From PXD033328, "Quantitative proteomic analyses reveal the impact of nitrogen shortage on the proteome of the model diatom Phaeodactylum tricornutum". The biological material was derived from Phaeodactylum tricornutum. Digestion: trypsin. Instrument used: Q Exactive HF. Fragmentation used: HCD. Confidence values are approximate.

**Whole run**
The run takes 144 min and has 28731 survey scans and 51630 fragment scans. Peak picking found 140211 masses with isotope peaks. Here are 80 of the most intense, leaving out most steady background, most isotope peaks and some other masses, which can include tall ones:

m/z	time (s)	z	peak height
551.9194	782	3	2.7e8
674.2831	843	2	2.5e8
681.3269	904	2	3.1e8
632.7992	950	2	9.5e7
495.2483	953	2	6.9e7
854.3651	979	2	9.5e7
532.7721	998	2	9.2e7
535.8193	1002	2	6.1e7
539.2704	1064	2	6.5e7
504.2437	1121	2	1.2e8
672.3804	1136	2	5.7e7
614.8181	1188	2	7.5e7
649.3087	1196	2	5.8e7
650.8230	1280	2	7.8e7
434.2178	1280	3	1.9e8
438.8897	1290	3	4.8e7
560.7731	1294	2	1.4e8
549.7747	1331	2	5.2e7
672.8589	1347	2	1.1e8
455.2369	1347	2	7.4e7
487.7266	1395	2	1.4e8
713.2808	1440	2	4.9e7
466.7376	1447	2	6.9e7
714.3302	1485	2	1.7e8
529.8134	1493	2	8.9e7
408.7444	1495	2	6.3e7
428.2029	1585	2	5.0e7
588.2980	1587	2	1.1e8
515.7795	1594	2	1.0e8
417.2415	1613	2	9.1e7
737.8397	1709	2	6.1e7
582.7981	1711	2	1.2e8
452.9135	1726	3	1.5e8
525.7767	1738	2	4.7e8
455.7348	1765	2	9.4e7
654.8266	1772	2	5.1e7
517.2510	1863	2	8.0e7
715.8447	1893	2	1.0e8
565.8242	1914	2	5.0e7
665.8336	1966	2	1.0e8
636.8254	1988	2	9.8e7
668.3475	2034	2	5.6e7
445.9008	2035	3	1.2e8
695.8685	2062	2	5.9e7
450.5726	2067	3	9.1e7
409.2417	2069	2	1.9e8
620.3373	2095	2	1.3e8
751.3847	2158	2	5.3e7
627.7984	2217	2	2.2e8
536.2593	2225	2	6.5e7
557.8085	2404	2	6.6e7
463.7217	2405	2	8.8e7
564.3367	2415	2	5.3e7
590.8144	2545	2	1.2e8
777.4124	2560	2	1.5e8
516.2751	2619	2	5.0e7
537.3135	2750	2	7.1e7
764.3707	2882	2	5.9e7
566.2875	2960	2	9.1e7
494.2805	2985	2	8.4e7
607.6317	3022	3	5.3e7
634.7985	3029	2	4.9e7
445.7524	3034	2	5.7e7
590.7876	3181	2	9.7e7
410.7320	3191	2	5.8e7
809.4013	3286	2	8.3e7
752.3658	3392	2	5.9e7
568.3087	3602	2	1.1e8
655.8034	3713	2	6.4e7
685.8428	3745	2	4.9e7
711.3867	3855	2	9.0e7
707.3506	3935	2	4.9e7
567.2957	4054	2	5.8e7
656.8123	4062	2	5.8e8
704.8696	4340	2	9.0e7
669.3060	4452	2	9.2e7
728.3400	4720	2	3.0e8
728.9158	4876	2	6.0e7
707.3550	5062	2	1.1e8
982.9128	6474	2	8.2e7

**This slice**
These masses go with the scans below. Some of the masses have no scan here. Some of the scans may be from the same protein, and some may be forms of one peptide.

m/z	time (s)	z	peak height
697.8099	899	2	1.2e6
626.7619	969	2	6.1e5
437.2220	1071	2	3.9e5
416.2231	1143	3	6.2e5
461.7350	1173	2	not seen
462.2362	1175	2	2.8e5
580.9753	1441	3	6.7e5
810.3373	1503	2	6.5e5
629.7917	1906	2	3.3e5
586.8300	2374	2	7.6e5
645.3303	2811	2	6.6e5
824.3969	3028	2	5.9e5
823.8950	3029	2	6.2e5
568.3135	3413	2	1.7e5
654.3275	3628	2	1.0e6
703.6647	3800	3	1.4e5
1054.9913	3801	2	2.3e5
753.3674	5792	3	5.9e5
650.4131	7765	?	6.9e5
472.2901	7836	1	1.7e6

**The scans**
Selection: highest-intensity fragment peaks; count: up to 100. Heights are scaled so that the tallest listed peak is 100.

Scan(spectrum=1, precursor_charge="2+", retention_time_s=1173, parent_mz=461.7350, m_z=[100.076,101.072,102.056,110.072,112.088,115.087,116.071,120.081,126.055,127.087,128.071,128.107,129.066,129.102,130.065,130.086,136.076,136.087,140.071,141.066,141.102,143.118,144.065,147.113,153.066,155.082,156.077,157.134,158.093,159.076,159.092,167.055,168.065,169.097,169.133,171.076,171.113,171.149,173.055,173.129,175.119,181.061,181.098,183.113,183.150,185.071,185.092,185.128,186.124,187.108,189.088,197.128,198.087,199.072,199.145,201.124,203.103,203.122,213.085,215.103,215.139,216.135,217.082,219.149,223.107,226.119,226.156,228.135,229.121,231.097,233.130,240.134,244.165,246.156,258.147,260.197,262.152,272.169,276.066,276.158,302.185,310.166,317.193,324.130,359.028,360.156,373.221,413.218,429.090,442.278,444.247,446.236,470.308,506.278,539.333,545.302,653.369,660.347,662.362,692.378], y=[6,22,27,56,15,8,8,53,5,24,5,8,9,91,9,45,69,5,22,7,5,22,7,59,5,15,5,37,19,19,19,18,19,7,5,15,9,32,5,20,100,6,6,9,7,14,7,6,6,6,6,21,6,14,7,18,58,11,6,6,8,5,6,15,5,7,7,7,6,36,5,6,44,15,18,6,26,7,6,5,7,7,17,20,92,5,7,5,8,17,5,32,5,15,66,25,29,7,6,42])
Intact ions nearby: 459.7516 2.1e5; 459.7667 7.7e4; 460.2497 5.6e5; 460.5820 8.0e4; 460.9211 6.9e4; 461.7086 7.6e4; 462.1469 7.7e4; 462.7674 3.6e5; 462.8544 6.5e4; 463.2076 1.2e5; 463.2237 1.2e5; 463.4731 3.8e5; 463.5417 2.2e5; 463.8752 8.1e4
Marked peaks:
mz,ion
175.119,y1
246.156,y2
317.193,y3
446.236,y4
545.302,y5
692.378,y6
231.097,b2
158.093,y1-NH3
213.085,b2-H2O
360.156,b3-H2O
203.103,a2
102.056,imm(E)
112.088,imm(R-NH3)
120.081,imm(F)
ID: TEFVEAAR (confidence 0.99)
Protein: Nudix hydrolase domain-containing protein (PHATRDRAFT_42851, B7FPS7)

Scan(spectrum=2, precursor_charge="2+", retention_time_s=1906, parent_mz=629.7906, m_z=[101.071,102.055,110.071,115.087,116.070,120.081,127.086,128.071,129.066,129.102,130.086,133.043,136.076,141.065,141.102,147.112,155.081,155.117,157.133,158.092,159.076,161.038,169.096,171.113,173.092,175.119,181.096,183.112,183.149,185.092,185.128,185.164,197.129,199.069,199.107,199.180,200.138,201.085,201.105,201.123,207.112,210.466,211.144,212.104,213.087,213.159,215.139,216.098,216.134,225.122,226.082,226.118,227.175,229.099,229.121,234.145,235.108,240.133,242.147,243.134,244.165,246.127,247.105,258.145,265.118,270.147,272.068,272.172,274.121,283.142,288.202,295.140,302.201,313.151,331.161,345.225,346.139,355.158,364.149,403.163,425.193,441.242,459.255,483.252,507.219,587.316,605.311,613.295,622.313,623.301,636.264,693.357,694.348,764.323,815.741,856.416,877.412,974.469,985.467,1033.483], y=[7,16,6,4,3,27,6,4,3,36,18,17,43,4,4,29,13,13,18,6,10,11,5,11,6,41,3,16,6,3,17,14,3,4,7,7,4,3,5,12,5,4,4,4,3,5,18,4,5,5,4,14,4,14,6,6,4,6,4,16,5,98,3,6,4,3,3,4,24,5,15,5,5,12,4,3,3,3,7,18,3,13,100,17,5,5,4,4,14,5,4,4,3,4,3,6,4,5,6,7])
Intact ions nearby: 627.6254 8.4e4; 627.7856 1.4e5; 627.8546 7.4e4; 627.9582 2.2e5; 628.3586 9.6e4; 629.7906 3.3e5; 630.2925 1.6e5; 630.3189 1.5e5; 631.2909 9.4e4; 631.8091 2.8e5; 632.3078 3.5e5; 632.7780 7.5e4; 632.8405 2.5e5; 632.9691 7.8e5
Marked peaks:
mz,ion
147.112,y1
234.145,y2
459.255,y5
622.313,y6
693.357,y7
856.416,y8
985.467,y9
274.121,b2
403.163,b3
129.102,y1-H2O
130.086,y1-NH3
216.134,y2-H2O
441.242,y5-H2O
133.043,a1
246.127,a2
216.098,GAS internal
226.118,PGA internal
313.151,PGAS internal
346.139,EYA-H2O internal
364.149,EYA internal
102.055,imm(E)
136.076,imm(Y)
ID: C[Carbamidomethyl]LEYAYPGASK (confidence 0.99)
Protein: ER membrane protein complex subunit 7 beta-sandwich domain-containing protein (PTTT1_LOCUS25790, A0A8J9X420)

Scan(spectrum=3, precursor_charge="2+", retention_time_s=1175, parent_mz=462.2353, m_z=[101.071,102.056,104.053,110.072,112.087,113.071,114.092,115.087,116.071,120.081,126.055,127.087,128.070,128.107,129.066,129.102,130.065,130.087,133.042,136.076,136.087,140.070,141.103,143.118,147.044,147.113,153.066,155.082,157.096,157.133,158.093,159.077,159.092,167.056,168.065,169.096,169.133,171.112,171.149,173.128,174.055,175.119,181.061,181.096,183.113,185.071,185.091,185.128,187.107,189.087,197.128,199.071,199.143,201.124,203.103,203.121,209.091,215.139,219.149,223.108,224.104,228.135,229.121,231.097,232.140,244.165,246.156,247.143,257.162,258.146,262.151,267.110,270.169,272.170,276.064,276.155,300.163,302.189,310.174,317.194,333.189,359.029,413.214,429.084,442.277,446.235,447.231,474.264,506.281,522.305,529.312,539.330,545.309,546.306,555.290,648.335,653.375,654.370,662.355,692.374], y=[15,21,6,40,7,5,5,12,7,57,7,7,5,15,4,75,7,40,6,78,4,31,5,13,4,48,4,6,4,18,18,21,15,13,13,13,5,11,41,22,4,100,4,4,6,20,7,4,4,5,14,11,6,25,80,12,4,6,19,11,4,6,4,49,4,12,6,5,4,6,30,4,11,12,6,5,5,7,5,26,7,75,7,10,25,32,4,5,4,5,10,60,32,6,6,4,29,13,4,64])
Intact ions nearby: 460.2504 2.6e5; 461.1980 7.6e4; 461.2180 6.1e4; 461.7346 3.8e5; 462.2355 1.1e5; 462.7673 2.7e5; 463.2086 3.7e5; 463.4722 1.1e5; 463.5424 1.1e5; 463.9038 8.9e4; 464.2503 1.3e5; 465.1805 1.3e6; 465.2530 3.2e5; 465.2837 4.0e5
Marked peaks:
mz,ion
175.119,y1
246.156,y2
317.194,y3
446.235,y4
545.309,y5
692.374,y6
231.097,b2
158.093,y1-NH3
300.163,y3-NH3
203.103,a2
102.056,imm(E)
112.087,imm(R-NH3)
120.081,imm(F)
ID: TEFVEAAR isolated at M+1 (confidence 0.99)
Protein: Nudix hydrolase domain-containing protein (PHATRDRAFT_42851, B7FPS7)

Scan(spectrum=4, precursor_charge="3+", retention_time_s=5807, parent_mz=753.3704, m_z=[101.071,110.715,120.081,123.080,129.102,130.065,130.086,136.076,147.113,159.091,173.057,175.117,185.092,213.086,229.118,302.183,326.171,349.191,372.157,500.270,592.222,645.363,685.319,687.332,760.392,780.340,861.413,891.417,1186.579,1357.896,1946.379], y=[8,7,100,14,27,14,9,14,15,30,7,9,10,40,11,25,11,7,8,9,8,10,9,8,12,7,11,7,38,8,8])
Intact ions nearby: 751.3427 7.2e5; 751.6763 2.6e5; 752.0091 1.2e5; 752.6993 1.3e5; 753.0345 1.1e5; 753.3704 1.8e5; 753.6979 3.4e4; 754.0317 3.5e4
Marked peaks: -
ID: no reliable match

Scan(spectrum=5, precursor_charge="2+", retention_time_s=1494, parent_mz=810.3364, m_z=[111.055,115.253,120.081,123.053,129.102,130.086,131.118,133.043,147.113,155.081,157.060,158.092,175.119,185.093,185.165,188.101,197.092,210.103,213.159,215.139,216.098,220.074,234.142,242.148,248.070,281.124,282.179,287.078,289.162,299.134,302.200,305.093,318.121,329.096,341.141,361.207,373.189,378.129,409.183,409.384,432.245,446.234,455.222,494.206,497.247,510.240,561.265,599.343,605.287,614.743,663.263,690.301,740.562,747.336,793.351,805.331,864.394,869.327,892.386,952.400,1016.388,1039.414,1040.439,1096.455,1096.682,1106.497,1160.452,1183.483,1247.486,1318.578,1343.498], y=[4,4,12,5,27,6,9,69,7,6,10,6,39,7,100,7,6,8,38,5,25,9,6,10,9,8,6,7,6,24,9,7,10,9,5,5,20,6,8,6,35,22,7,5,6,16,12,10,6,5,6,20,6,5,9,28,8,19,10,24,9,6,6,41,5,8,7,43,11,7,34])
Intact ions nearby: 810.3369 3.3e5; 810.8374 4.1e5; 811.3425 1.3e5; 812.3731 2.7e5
Marked peaks:
mz,ion
175.119,y1
409.183,y3
510.240,y4
869.327,y7
1016.388,y8
1160.452,y10
1247.486,y11
213.159,b2
373.189,b3
158.092,y1-NH3
446.234,y4-CH4SO
561.265,y5-CH4SO
690.301,y6-CH4SO
805.331,y7-CH4SO
952.400,y8-CH4SO
1096.455,y10-CH4SO
1183.483,y11-CH4SO
185.165,a2
287.078,C[Carbamidomethyl]SG-H2O internal
305.093,C[Carbamidomethyl]SG internal
120.081,imm(F)
133.043,imm(C(cam))
ID: VIC[Carbamidomethyl]SGSFDEDTSM[Oxidation]R (confidence 0.99)
Protein: PARP-type domain-containing protein (PHATR_46698, B5Y3H9)

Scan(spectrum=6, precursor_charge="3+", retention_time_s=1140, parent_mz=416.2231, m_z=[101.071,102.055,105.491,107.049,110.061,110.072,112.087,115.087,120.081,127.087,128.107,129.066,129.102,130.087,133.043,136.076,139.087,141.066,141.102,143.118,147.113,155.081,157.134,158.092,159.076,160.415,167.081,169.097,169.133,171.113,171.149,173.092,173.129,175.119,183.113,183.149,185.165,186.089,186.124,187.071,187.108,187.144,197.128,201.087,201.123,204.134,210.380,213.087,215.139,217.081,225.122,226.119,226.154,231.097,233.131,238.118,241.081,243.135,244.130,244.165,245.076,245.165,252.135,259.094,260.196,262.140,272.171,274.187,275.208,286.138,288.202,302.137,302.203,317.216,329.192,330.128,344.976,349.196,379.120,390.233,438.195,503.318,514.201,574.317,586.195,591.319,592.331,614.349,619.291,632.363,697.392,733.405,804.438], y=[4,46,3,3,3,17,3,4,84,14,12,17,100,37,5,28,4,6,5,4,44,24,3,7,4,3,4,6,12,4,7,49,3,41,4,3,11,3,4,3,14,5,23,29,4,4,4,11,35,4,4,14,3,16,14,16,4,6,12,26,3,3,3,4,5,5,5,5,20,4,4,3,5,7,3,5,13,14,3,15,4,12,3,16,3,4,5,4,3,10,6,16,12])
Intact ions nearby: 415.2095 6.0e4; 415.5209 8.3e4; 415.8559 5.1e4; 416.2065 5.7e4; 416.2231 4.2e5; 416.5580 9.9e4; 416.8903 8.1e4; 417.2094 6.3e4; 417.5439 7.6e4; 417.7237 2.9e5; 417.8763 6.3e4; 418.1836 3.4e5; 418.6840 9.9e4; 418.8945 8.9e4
Marked peaks:
mz,ion
147.113,y1
275.208,y2
390.233,y3
503.318,y4
632.363,y5
733.405,y6
804.438,y7
201.087,b2
330.128,b3
129.102,y1-H2O
130.087,y1-NH3
187.108,y3-NH3²⁺
614.349,y5-H2O
173.092,a2
302.137,a3
102.055,imm(E)
ID: AEELATEIDKK (confidence 0.99)
Protein: PARP-type domain-containing protein (PHATR_46698, B5Y3H9)

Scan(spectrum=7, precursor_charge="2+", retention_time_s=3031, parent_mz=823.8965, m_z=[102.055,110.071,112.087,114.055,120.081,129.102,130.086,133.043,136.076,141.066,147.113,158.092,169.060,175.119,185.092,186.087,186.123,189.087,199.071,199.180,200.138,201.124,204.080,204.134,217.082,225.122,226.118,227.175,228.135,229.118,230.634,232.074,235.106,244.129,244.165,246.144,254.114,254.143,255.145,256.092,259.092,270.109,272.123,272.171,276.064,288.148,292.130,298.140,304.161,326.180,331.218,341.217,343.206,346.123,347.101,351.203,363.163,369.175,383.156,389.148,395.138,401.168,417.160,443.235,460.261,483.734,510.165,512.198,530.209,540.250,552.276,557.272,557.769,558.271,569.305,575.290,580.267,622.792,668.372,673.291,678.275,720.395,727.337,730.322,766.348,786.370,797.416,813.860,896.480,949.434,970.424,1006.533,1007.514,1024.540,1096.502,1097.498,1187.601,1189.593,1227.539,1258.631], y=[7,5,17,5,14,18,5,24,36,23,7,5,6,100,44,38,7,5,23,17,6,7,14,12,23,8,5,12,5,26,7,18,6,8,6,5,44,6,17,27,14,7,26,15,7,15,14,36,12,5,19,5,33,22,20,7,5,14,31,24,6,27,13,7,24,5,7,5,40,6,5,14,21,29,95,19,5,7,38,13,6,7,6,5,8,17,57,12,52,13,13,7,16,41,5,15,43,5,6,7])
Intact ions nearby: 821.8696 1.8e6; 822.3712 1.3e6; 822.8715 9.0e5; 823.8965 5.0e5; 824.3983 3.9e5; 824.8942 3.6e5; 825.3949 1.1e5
Marked peaks:
mz,ion
175.119,y1
272.171,y2
343.206,y3
569.305,y5
668.372,y6
797.416,y7
896.480,y8
1024.540,y9
1187.601,y10
1258.631,y11
229.118,b2
389.148,b3
158.092,y1-NH3
255.145,y2-NH3
326.180,y3-NH3
552.276,y5-NH3
1006.533,y9-H2O
1007.514,y9-NH3
201.124,a2
298.140,PEA internal
347.101,DC[Carbamidomethyl]A internal
363.163,AYQ internal
395.138,C[Carbamidomethyl]AY internal
510.165,DC[Carbamidomethyl]AY internal
102.055,imm(E)
112.087,imm(R-NH3)
133.043,imm(C(cam))
136.076,imm(Y)
ID: IDC[Carbamidomethyl]AYQVEVPEAPR (confidence 0.99)
Protein: PARP-type domain-containing protein (PHATR_46698, B5Y3H9)

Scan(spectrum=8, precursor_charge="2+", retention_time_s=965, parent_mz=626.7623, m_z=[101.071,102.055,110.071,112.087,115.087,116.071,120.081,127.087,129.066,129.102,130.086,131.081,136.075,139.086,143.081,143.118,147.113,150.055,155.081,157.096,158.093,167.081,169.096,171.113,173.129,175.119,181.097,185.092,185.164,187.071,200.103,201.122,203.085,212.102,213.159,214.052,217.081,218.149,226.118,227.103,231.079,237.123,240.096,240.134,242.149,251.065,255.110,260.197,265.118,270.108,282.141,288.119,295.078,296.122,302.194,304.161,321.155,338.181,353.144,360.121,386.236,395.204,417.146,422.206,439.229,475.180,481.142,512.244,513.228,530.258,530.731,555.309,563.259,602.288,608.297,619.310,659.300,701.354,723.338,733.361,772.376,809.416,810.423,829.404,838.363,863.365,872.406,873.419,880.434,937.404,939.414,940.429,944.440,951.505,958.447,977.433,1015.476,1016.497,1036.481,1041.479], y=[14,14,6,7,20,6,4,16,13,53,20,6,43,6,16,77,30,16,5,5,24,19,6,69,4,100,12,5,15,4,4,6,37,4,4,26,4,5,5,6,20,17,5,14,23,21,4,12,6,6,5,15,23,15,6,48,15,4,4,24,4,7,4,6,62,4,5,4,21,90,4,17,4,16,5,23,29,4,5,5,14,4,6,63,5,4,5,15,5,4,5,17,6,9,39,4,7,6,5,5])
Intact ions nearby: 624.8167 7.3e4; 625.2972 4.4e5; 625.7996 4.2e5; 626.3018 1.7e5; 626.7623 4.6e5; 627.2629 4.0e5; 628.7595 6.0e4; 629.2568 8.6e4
Marked peaks:
mz,ion
175.119,y1
304.161,y2
530.258,y4
659.300,y5
772.376,y6
829.404,y7
958.447,y8
295.078,b2
481.142,b4
158.093,y1-NH3
512.244,y4-H2O
513.228,y4-NH3
940.429,y8-H2O
1041.479,y9-CH4SO
231.079,b2-CH4SO
360.121,b3-CH4SO
417.146,b4-CH4SO
102.055,imm(E)
112.087,imm(R-NH3)
ID: M[Oxidation]M[Oxidation]EGLEPEER (confidence 0.99)
Protein: ER membrane protein complex subunit 7 beta-sandwich domain-containing protein (PTTT1_LOCUS25790, A0A8J9X420)

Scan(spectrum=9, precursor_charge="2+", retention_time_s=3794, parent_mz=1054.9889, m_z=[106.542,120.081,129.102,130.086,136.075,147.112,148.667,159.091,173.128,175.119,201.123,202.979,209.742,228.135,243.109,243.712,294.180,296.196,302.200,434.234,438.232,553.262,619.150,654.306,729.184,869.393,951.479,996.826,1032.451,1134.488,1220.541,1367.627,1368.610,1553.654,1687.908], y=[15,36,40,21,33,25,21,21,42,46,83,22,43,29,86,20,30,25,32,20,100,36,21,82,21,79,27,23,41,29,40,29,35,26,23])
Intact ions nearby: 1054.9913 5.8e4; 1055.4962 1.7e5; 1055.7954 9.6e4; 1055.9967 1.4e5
Marked peaks:
mz,ion
147.112,y1
294.180,y2
438.232,y4
553.262,y5
654.306,y6
869.393,y8
1032.451,y9
1220.541,y11
1367.627,y12
1553.654,y14
201.123,b2
129.102,y1-H2O
130.086,y1-NH3
296.196,b3-H2O
173.128,a2
228.135,LN internal
243.109,NQ internal
120.081,imm(F)
136.075,imm(Y)
ID: ISLNQGEFSTYSQTDGSFK (confidence 0.99)
Protein: ER membrane protein complex subunit 7 beta-sandwich domain-containing protein (PTTT1_LOCUS25790, A0A8J9X420)

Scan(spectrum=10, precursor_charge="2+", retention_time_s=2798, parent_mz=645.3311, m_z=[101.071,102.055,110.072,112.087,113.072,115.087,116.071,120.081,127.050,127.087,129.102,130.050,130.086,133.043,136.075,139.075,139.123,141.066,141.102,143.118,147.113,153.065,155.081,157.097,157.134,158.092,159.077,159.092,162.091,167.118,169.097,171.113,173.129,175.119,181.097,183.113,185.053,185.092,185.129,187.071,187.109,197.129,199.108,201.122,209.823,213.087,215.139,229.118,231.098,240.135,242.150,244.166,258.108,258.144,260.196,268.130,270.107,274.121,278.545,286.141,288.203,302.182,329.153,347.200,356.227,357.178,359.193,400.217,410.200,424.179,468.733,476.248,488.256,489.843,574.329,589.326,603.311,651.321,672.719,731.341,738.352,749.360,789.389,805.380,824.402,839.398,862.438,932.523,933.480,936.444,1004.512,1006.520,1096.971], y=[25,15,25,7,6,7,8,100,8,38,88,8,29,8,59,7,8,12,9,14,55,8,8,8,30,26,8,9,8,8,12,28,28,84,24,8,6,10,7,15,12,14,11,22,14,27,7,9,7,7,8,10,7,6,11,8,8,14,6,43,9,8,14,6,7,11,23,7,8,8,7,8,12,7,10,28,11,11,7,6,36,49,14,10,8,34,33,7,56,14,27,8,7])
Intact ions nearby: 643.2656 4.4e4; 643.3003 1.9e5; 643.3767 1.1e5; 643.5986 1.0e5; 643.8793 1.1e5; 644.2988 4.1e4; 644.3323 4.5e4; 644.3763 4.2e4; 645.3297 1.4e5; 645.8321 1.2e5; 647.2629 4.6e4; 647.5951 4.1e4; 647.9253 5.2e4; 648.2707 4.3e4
Marked peaks:
mz,ion
175.119,y1
347.200,y3
476.248,y4
589.326,y5
749.360,y6
862.438,y7
933.480,y8
1004.512,y9
187.071,b2
286.141,b3
357.178,b4
158.092,y1-NH3
731.341,y6-H2O
268.130,b3-H2O
410.200,b5-H2O
159.077,a2
258.144,a3
242.150,VAA internal
102.055,imm(E)
112.087,imm(R-NH3)
133.043,imm(C(cam))
ID: ADVAALC[Carbamidomethyl]IEATR (confidence 0.99)
Protein: NAD(P)-binding domain-containing protein (PTTT1_LOCUS41020, A0A8J9X866)

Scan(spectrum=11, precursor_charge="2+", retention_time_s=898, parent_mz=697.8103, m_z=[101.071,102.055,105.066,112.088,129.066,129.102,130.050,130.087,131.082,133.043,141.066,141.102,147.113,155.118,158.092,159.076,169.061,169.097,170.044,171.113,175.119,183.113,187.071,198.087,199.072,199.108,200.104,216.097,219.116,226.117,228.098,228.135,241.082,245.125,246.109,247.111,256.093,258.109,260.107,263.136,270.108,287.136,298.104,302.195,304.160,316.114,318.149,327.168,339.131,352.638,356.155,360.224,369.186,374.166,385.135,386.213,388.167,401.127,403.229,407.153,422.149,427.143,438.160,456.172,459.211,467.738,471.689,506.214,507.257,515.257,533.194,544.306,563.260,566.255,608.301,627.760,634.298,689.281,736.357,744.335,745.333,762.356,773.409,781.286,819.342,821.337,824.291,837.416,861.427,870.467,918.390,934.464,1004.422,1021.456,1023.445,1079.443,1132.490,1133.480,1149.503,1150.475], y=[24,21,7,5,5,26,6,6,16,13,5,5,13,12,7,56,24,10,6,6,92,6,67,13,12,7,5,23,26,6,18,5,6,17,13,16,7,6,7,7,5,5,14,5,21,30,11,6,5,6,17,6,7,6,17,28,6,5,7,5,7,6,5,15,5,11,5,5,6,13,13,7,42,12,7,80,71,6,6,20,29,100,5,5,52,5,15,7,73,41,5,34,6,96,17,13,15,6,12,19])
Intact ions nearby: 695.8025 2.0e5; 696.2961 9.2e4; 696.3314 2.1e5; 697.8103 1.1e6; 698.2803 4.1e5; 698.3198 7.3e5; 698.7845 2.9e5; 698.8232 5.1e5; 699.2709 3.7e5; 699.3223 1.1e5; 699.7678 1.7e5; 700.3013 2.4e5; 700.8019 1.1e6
Marked peaks:
mz,ion
175.119,y1
304.160,y2
403.229,y3
563.260,y4
634.298,y5
762.356,y6
861.427,y7
1021.456,y8
1149.503,y9
159.076,b2
246.109,b3
374.166,b4
158.092,y1-NH3
287.136,y2-NH3
745.333,y6-NH3
1004.422,y8-NH3
1132.490,y9-NH3
566.255,y9-H2O²⁺
141.066,b2-H2O
228.098,b3-H2O
356.155,b4-H2O
131.082,a2
198.087,SQ-H2O internal
200.104,QA internal
216.097,SQ internal
228.135,VQ internal
260.107,C[Carbamidomethyl]V internal
388.167,QC[Carbamidomethyl]V internal
101.071,imm(Q)
102.055,imm(E)
112.088,imm(R-NH3)
133.043,imm(C(cam))
ID: TGSQC[Carbamidomethyl]VQAC[Carbamidomethyl]VER (confidence 0.99)
Protein: NAD(P)-binding domain-containing protein (PTTT1_LOCUS41020, A0A8J9X866)

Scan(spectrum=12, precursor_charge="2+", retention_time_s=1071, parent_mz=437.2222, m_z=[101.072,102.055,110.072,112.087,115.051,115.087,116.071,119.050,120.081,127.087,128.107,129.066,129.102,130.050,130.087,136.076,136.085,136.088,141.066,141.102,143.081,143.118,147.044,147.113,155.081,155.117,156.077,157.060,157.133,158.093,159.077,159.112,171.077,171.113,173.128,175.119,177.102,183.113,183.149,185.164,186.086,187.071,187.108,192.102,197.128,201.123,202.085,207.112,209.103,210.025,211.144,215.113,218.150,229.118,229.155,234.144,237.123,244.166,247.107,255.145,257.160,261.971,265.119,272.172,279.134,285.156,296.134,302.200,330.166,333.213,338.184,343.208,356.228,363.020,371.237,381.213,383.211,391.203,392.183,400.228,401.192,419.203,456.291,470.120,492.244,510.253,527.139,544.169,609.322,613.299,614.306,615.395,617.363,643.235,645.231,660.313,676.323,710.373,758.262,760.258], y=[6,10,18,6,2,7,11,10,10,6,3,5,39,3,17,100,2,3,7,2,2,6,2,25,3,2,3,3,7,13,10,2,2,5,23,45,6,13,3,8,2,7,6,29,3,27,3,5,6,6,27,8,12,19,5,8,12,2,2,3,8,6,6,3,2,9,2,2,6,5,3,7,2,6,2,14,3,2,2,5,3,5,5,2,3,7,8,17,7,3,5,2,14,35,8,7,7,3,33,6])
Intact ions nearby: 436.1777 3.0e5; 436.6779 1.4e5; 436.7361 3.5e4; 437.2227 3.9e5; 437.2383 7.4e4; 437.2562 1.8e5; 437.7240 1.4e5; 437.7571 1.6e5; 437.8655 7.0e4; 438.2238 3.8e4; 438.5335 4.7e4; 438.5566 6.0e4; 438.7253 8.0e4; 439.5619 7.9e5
Marked peaks:
mz,ion
147.113,y1
218.150,y2
381.213,y3
510.253,y4
609.322,y5
710.373,y6
265.119,b2
129.102,y1-H2O
130.087,y1-NH3
201.123,y2-NH3
492.244,y4-H2O
247.107,b2-H2O
237.123,a2
330.166,TVE internal
392.183,VEY internal
102.055,imm(E)
136.076,imm(Y)
ID: YTVEYAK (confidence 0.99)
Protein: PARP-type domain-containing protein (PHATR_46698, B5Y3H9)

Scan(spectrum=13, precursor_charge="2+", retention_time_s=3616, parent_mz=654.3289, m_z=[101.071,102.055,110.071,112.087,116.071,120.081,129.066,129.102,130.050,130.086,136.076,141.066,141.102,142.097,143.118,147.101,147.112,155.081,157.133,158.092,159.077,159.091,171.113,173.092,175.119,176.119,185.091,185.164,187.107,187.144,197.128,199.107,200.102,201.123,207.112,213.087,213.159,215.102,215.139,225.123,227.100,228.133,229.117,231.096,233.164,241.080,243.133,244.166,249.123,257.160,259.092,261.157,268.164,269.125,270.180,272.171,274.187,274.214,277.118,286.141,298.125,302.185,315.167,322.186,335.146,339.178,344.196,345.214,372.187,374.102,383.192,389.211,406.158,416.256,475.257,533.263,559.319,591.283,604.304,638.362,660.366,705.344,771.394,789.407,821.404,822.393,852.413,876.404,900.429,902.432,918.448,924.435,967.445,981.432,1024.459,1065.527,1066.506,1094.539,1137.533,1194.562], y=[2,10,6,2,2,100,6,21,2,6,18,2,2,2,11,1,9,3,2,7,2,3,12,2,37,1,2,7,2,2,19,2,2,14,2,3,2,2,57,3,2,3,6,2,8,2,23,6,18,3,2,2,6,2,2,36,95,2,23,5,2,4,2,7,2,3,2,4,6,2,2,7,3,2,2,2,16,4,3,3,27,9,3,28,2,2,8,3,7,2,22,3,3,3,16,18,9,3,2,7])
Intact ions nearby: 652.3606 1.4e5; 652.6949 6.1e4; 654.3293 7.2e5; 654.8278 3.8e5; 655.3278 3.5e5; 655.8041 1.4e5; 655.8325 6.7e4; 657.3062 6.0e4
Marked peaks:
mz,ion
175.119,y1
274.187,y2
389.211,y3
559.319,y5
660.366,y6
789.407,y7
918.448,y8
1065.527,y9
533.263,y9²⁺
243.133,b2
158.092,y1-NH3
257.160,y2-NH3
771.394,y7-H2O
225.123,b2-H2O
102.055,a1
215.139,a2
141.066,TG-H2O internal
143.118,GI-CO internal
159.077,TG internal
171.113,GI internal
187.107,DV-CO internal
201.123,ID-CO internal
213.087,ET-H2O internal
215.102,DV internal
229.117,ID internal
231.096,ET internal
233.164,LF-CO internal
241.080,EE-H2O internal
249.123,FE-CO internal
259.092,EE internal
261.157,LF internal
277.118,FE internal
286.141,GID internal
406.158,FEE internal
112.087,imm(R-NH3)
120.081,imm(F)
ID: ELFEETGIDVR (confidence 0.99)
Protein: Nudix hydrolase domain-containing protein (PHATRDRAFT_42851, B7FPS7)

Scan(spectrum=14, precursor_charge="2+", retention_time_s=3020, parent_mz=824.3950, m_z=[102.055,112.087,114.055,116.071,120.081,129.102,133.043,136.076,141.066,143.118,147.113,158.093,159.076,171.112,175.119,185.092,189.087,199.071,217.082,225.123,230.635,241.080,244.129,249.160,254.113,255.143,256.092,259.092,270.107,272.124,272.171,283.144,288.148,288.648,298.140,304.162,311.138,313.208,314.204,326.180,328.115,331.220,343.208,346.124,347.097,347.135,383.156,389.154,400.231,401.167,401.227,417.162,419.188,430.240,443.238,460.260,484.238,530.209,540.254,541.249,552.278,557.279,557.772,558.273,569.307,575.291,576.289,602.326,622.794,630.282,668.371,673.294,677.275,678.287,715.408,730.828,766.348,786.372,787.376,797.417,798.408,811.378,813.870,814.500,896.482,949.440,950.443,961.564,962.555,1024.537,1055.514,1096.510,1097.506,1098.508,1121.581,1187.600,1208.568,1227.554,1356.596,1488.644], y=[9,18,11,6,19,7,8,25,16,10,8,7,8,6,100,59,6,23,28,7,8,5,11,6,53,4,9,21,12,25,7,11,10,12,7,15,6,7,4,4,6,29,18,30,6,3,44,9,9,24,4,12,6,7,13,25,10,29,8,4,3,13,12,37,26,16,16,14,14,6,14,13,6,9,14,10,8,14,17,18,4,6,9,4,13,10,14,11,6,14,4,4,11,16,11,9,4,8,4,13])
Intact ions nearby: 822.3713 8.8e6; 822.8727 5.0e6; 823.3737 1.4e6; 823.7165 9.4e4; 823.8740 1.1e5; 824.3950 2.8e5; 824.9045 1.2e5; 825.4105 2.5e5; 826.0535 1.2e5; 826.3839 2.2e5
Marked peaks:
mz,ion
175.119,y1
272.171,y2
343.208,y3
569.307,y5
668.371,y6
797.417,y7
896.482,y8
1024.537,y9
1187.600,y10
389.154,b3
158.093,y1-NH3
255.143,y2-NH3
326.180,y3-NH3
552.278,y5-NH3
102.055,imm(E)
112.087,imm(R-NH3)
133.043,imm(C(cam))
136.076,imm(Y)
ID: IDC[Carbamidomethyl]AYQVEVPEAPR isolated at M+1 (confidence 0.99)
Protein: PARP-type domain-containing protein (PHATR_46698, B5Y3H9)

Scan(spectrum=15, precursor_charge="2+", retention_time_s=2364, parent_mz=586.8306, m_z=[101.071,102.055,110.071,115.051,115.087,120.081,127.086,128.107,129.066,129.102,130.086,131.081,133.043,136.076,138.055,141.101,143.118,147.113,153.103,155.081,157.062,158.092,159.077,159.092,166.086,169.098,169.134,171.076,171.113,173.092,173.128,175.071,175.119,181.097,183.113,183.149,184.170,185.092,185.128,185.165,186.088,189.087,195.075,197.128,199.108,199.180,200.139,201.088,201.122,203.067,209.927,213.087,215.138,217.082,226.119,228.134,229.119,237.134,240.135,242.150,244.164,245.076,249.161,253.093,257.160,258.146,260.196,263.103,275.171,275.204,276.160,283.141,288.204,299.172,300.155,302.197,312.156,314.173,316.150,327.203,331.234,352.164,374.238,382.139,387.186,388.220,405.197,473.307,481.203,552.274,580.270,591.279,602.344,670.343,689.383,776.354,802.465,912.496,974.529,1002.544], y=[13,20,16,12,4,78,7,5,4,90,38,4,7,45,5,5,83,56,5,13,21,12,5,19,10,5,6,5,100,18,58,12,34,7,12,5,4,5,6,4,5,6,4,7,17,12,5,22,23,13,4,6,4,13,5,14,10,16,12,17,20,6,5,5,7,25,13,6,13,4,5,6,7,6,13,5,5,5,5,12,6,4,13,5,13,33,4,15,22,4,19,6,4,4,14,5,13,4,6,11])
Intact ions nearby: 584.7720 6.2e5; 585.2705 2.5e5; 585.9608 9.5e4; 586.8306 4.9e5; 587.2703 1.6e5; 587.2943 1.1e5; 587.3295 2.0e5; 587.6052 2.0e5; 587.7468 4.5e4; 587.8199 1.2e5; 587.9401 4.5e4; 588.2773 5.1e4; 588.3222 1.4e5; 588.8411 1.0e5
Marked peaks:
mz,ion
147.113,y1
275.171,y2
374.238,y3
473.307,y4
689.383,y6
802.465,y7
1002.544,y9
171.113,b2
242.150,b3
129.102,y1-H2O
130.086,y1-NH3
257.160,y2-H2O
258.146,y2-NH3
153.103,b2-H2O
143.118,a2
300.155,VAE internal
314.173,AEL internal
316.150,TDV internal
327.203,VVQ internal
101.071,imm(Q)
102.055,imm(E)
ID: AVAELTDVVQK (confidence 0.99)
Protein: PARP-type domain-containing protein (PHATR_46698, B5Y3H9)

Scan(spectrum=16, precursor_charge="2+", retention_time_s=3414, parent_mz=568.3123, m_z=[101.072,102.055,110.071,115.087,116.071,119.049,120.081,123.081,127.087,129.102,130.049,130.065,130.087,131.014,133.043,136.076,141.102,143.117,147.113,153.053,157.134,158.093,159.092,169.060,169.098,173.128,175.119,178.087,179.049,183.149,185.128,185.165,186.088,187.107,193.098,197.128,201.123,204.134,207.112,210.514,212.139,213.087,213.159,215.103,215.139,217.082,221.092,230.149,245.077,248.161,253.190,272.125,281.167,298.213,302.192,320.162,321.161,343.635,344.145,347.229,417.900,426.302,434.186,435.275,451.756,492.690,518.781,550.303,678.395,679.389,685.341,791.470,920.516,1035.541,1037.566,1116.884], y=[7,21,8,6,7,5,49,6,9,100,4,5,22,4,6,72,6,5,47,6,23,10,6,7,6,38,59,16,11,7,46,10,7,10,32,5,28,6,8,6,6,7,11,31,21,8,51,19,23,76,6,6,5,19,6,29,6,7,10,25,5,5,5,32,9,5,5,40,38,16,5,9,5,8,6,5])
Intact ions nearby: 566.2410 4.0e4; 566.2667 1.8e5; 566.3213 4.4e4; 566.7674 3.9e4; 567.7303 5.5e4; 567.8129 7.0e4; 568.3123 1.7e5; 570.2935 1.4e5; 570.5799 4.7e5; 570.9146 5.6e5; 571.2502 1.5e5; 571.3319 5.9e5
Marked peaks:
mz,ion
175.119,y1
435.275,y3
550.303,y4
678.395,y5
791.470,y6
920.516,y7
1035.541,y8
215.103,b2
344.145,b3
158.093,y1-NH3
451.756,y7-H2O²⁺
187.107,a2
102.055,imm(E)
120.081,imm(F)
ID: VDELKDFLR isolated at M+1 (confidence 0.99)
Protein: PARP-type domain-containing protein (PHATR_46698, B5Y3H9)

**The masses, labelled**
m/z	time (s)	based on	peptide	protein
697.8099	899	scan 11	TGSQC[Carbamidomethyl]VQAC[Carbamidomethyl]VER	NAD(P)-binding domain-containing protein (A0A8J9X866)
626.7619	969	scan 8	M[Oxidation]M[Oxidation]EGLEPEER	ER membrane protein complex subunit 7 beta-sandwich domain-containing protein (A0A8J9X420)
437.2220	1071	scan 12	YTVEYAK	PARP-type domain-containing protein (B5Y3H9)
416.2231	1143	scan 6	AEELATEIDKK	PARP-type domain-containing protein (B5Y3H9)
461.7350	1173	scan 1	TEFVEAAR	Nudix hydrolase domain-containing protein (B7FPS7)
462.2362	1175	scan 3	TEFVEAAR isolated at M+1	Nudix hydrolase domain-containing protein (B7FPS7)
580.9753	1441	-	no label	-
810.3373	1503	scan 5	VIC[Carbamidomethyl]SGSFDEDTSM[Oxidation]R	PARP-type domain-containing protein (B5Y3H9)
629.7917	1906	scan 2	C[Carbamidomethyl]LEYAYPGASK	ER membrane protein complex subunit 7 beta-sandwich domain-containing protein (A0A8J9X420)
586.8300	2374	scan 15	AVAELTDVVQK	PARP-type domain-containing protein (B5Y3H9)
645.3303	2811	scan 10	ADVAALC[Carbamidomethyl]IEATR	NAD(P)-binding domain-containing protein (A0A8J9X866)
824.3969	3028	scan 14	IDC[Carbamidomethyl]AYQVEVPEAPR isolated at M+1	PARP-type domain-containing protein (B5Y3H9)
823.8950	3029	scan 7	IDC[Carbamidomethyl]AYQVEVPEAPR	PARP-type domain-containing protein (B5Y3H9)
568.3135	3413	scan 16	VDELKDFLR isolated at M+1	PARP-type domain-containing protein (B5Y3H9)
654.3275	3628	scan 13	ELFEETGIDVR	Nudix hydrolase domain-containing protein (B7FPS7)
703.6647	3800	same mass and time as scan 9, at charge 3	ISLNQGEFSTYSQTDGSFK	ER membrane protein complex subunit 7 beta-sandwich domain-containing protein (A0A8J9X420)
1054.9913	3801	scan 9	ISLNQGEFSTYSQTDGSFK	ER membrane protein complex subunit 7 beta-sandwich domain-containing protein (A0A8J9X420)
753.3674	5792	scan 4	no label	-
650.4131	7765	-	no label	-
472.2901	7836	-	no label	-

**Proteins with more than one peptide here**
- Scans 1, 3 and 13: 2 peptides of Nudix hydrolase domain-containing protein (PHATRDRAFT_42851, B7FPS7). These scans cover residues 64-71 and 91-101 of its 286 residues.
- Scans 2, 8 and 9: 3 peptides of ER membrane protein complex subunit 7 beta-sandwich domain-containing protein (PTTT1_LOCUS25790, A0A8J9X420). These scans cover residues 11-29, 66-76 and 127-136 of its 144 residues.
- Scans 5, 6, 7, 12, 14, 15 and 16: 6 peptides of PARP-type domain-containing protein (PHATR_46698, B5Y3H9). These scans cover residues 6-12, 88-98, 158-166, 211-238 and 300-310 of its 464 residues.
- Scans 10 and 11: 2 peptides of NAD(P)-binding domain-containing protein (PTTT1_LOCUS41020, A0A8J9X866). These scans cover residues 118-129 and 295-306 of its 366 residues.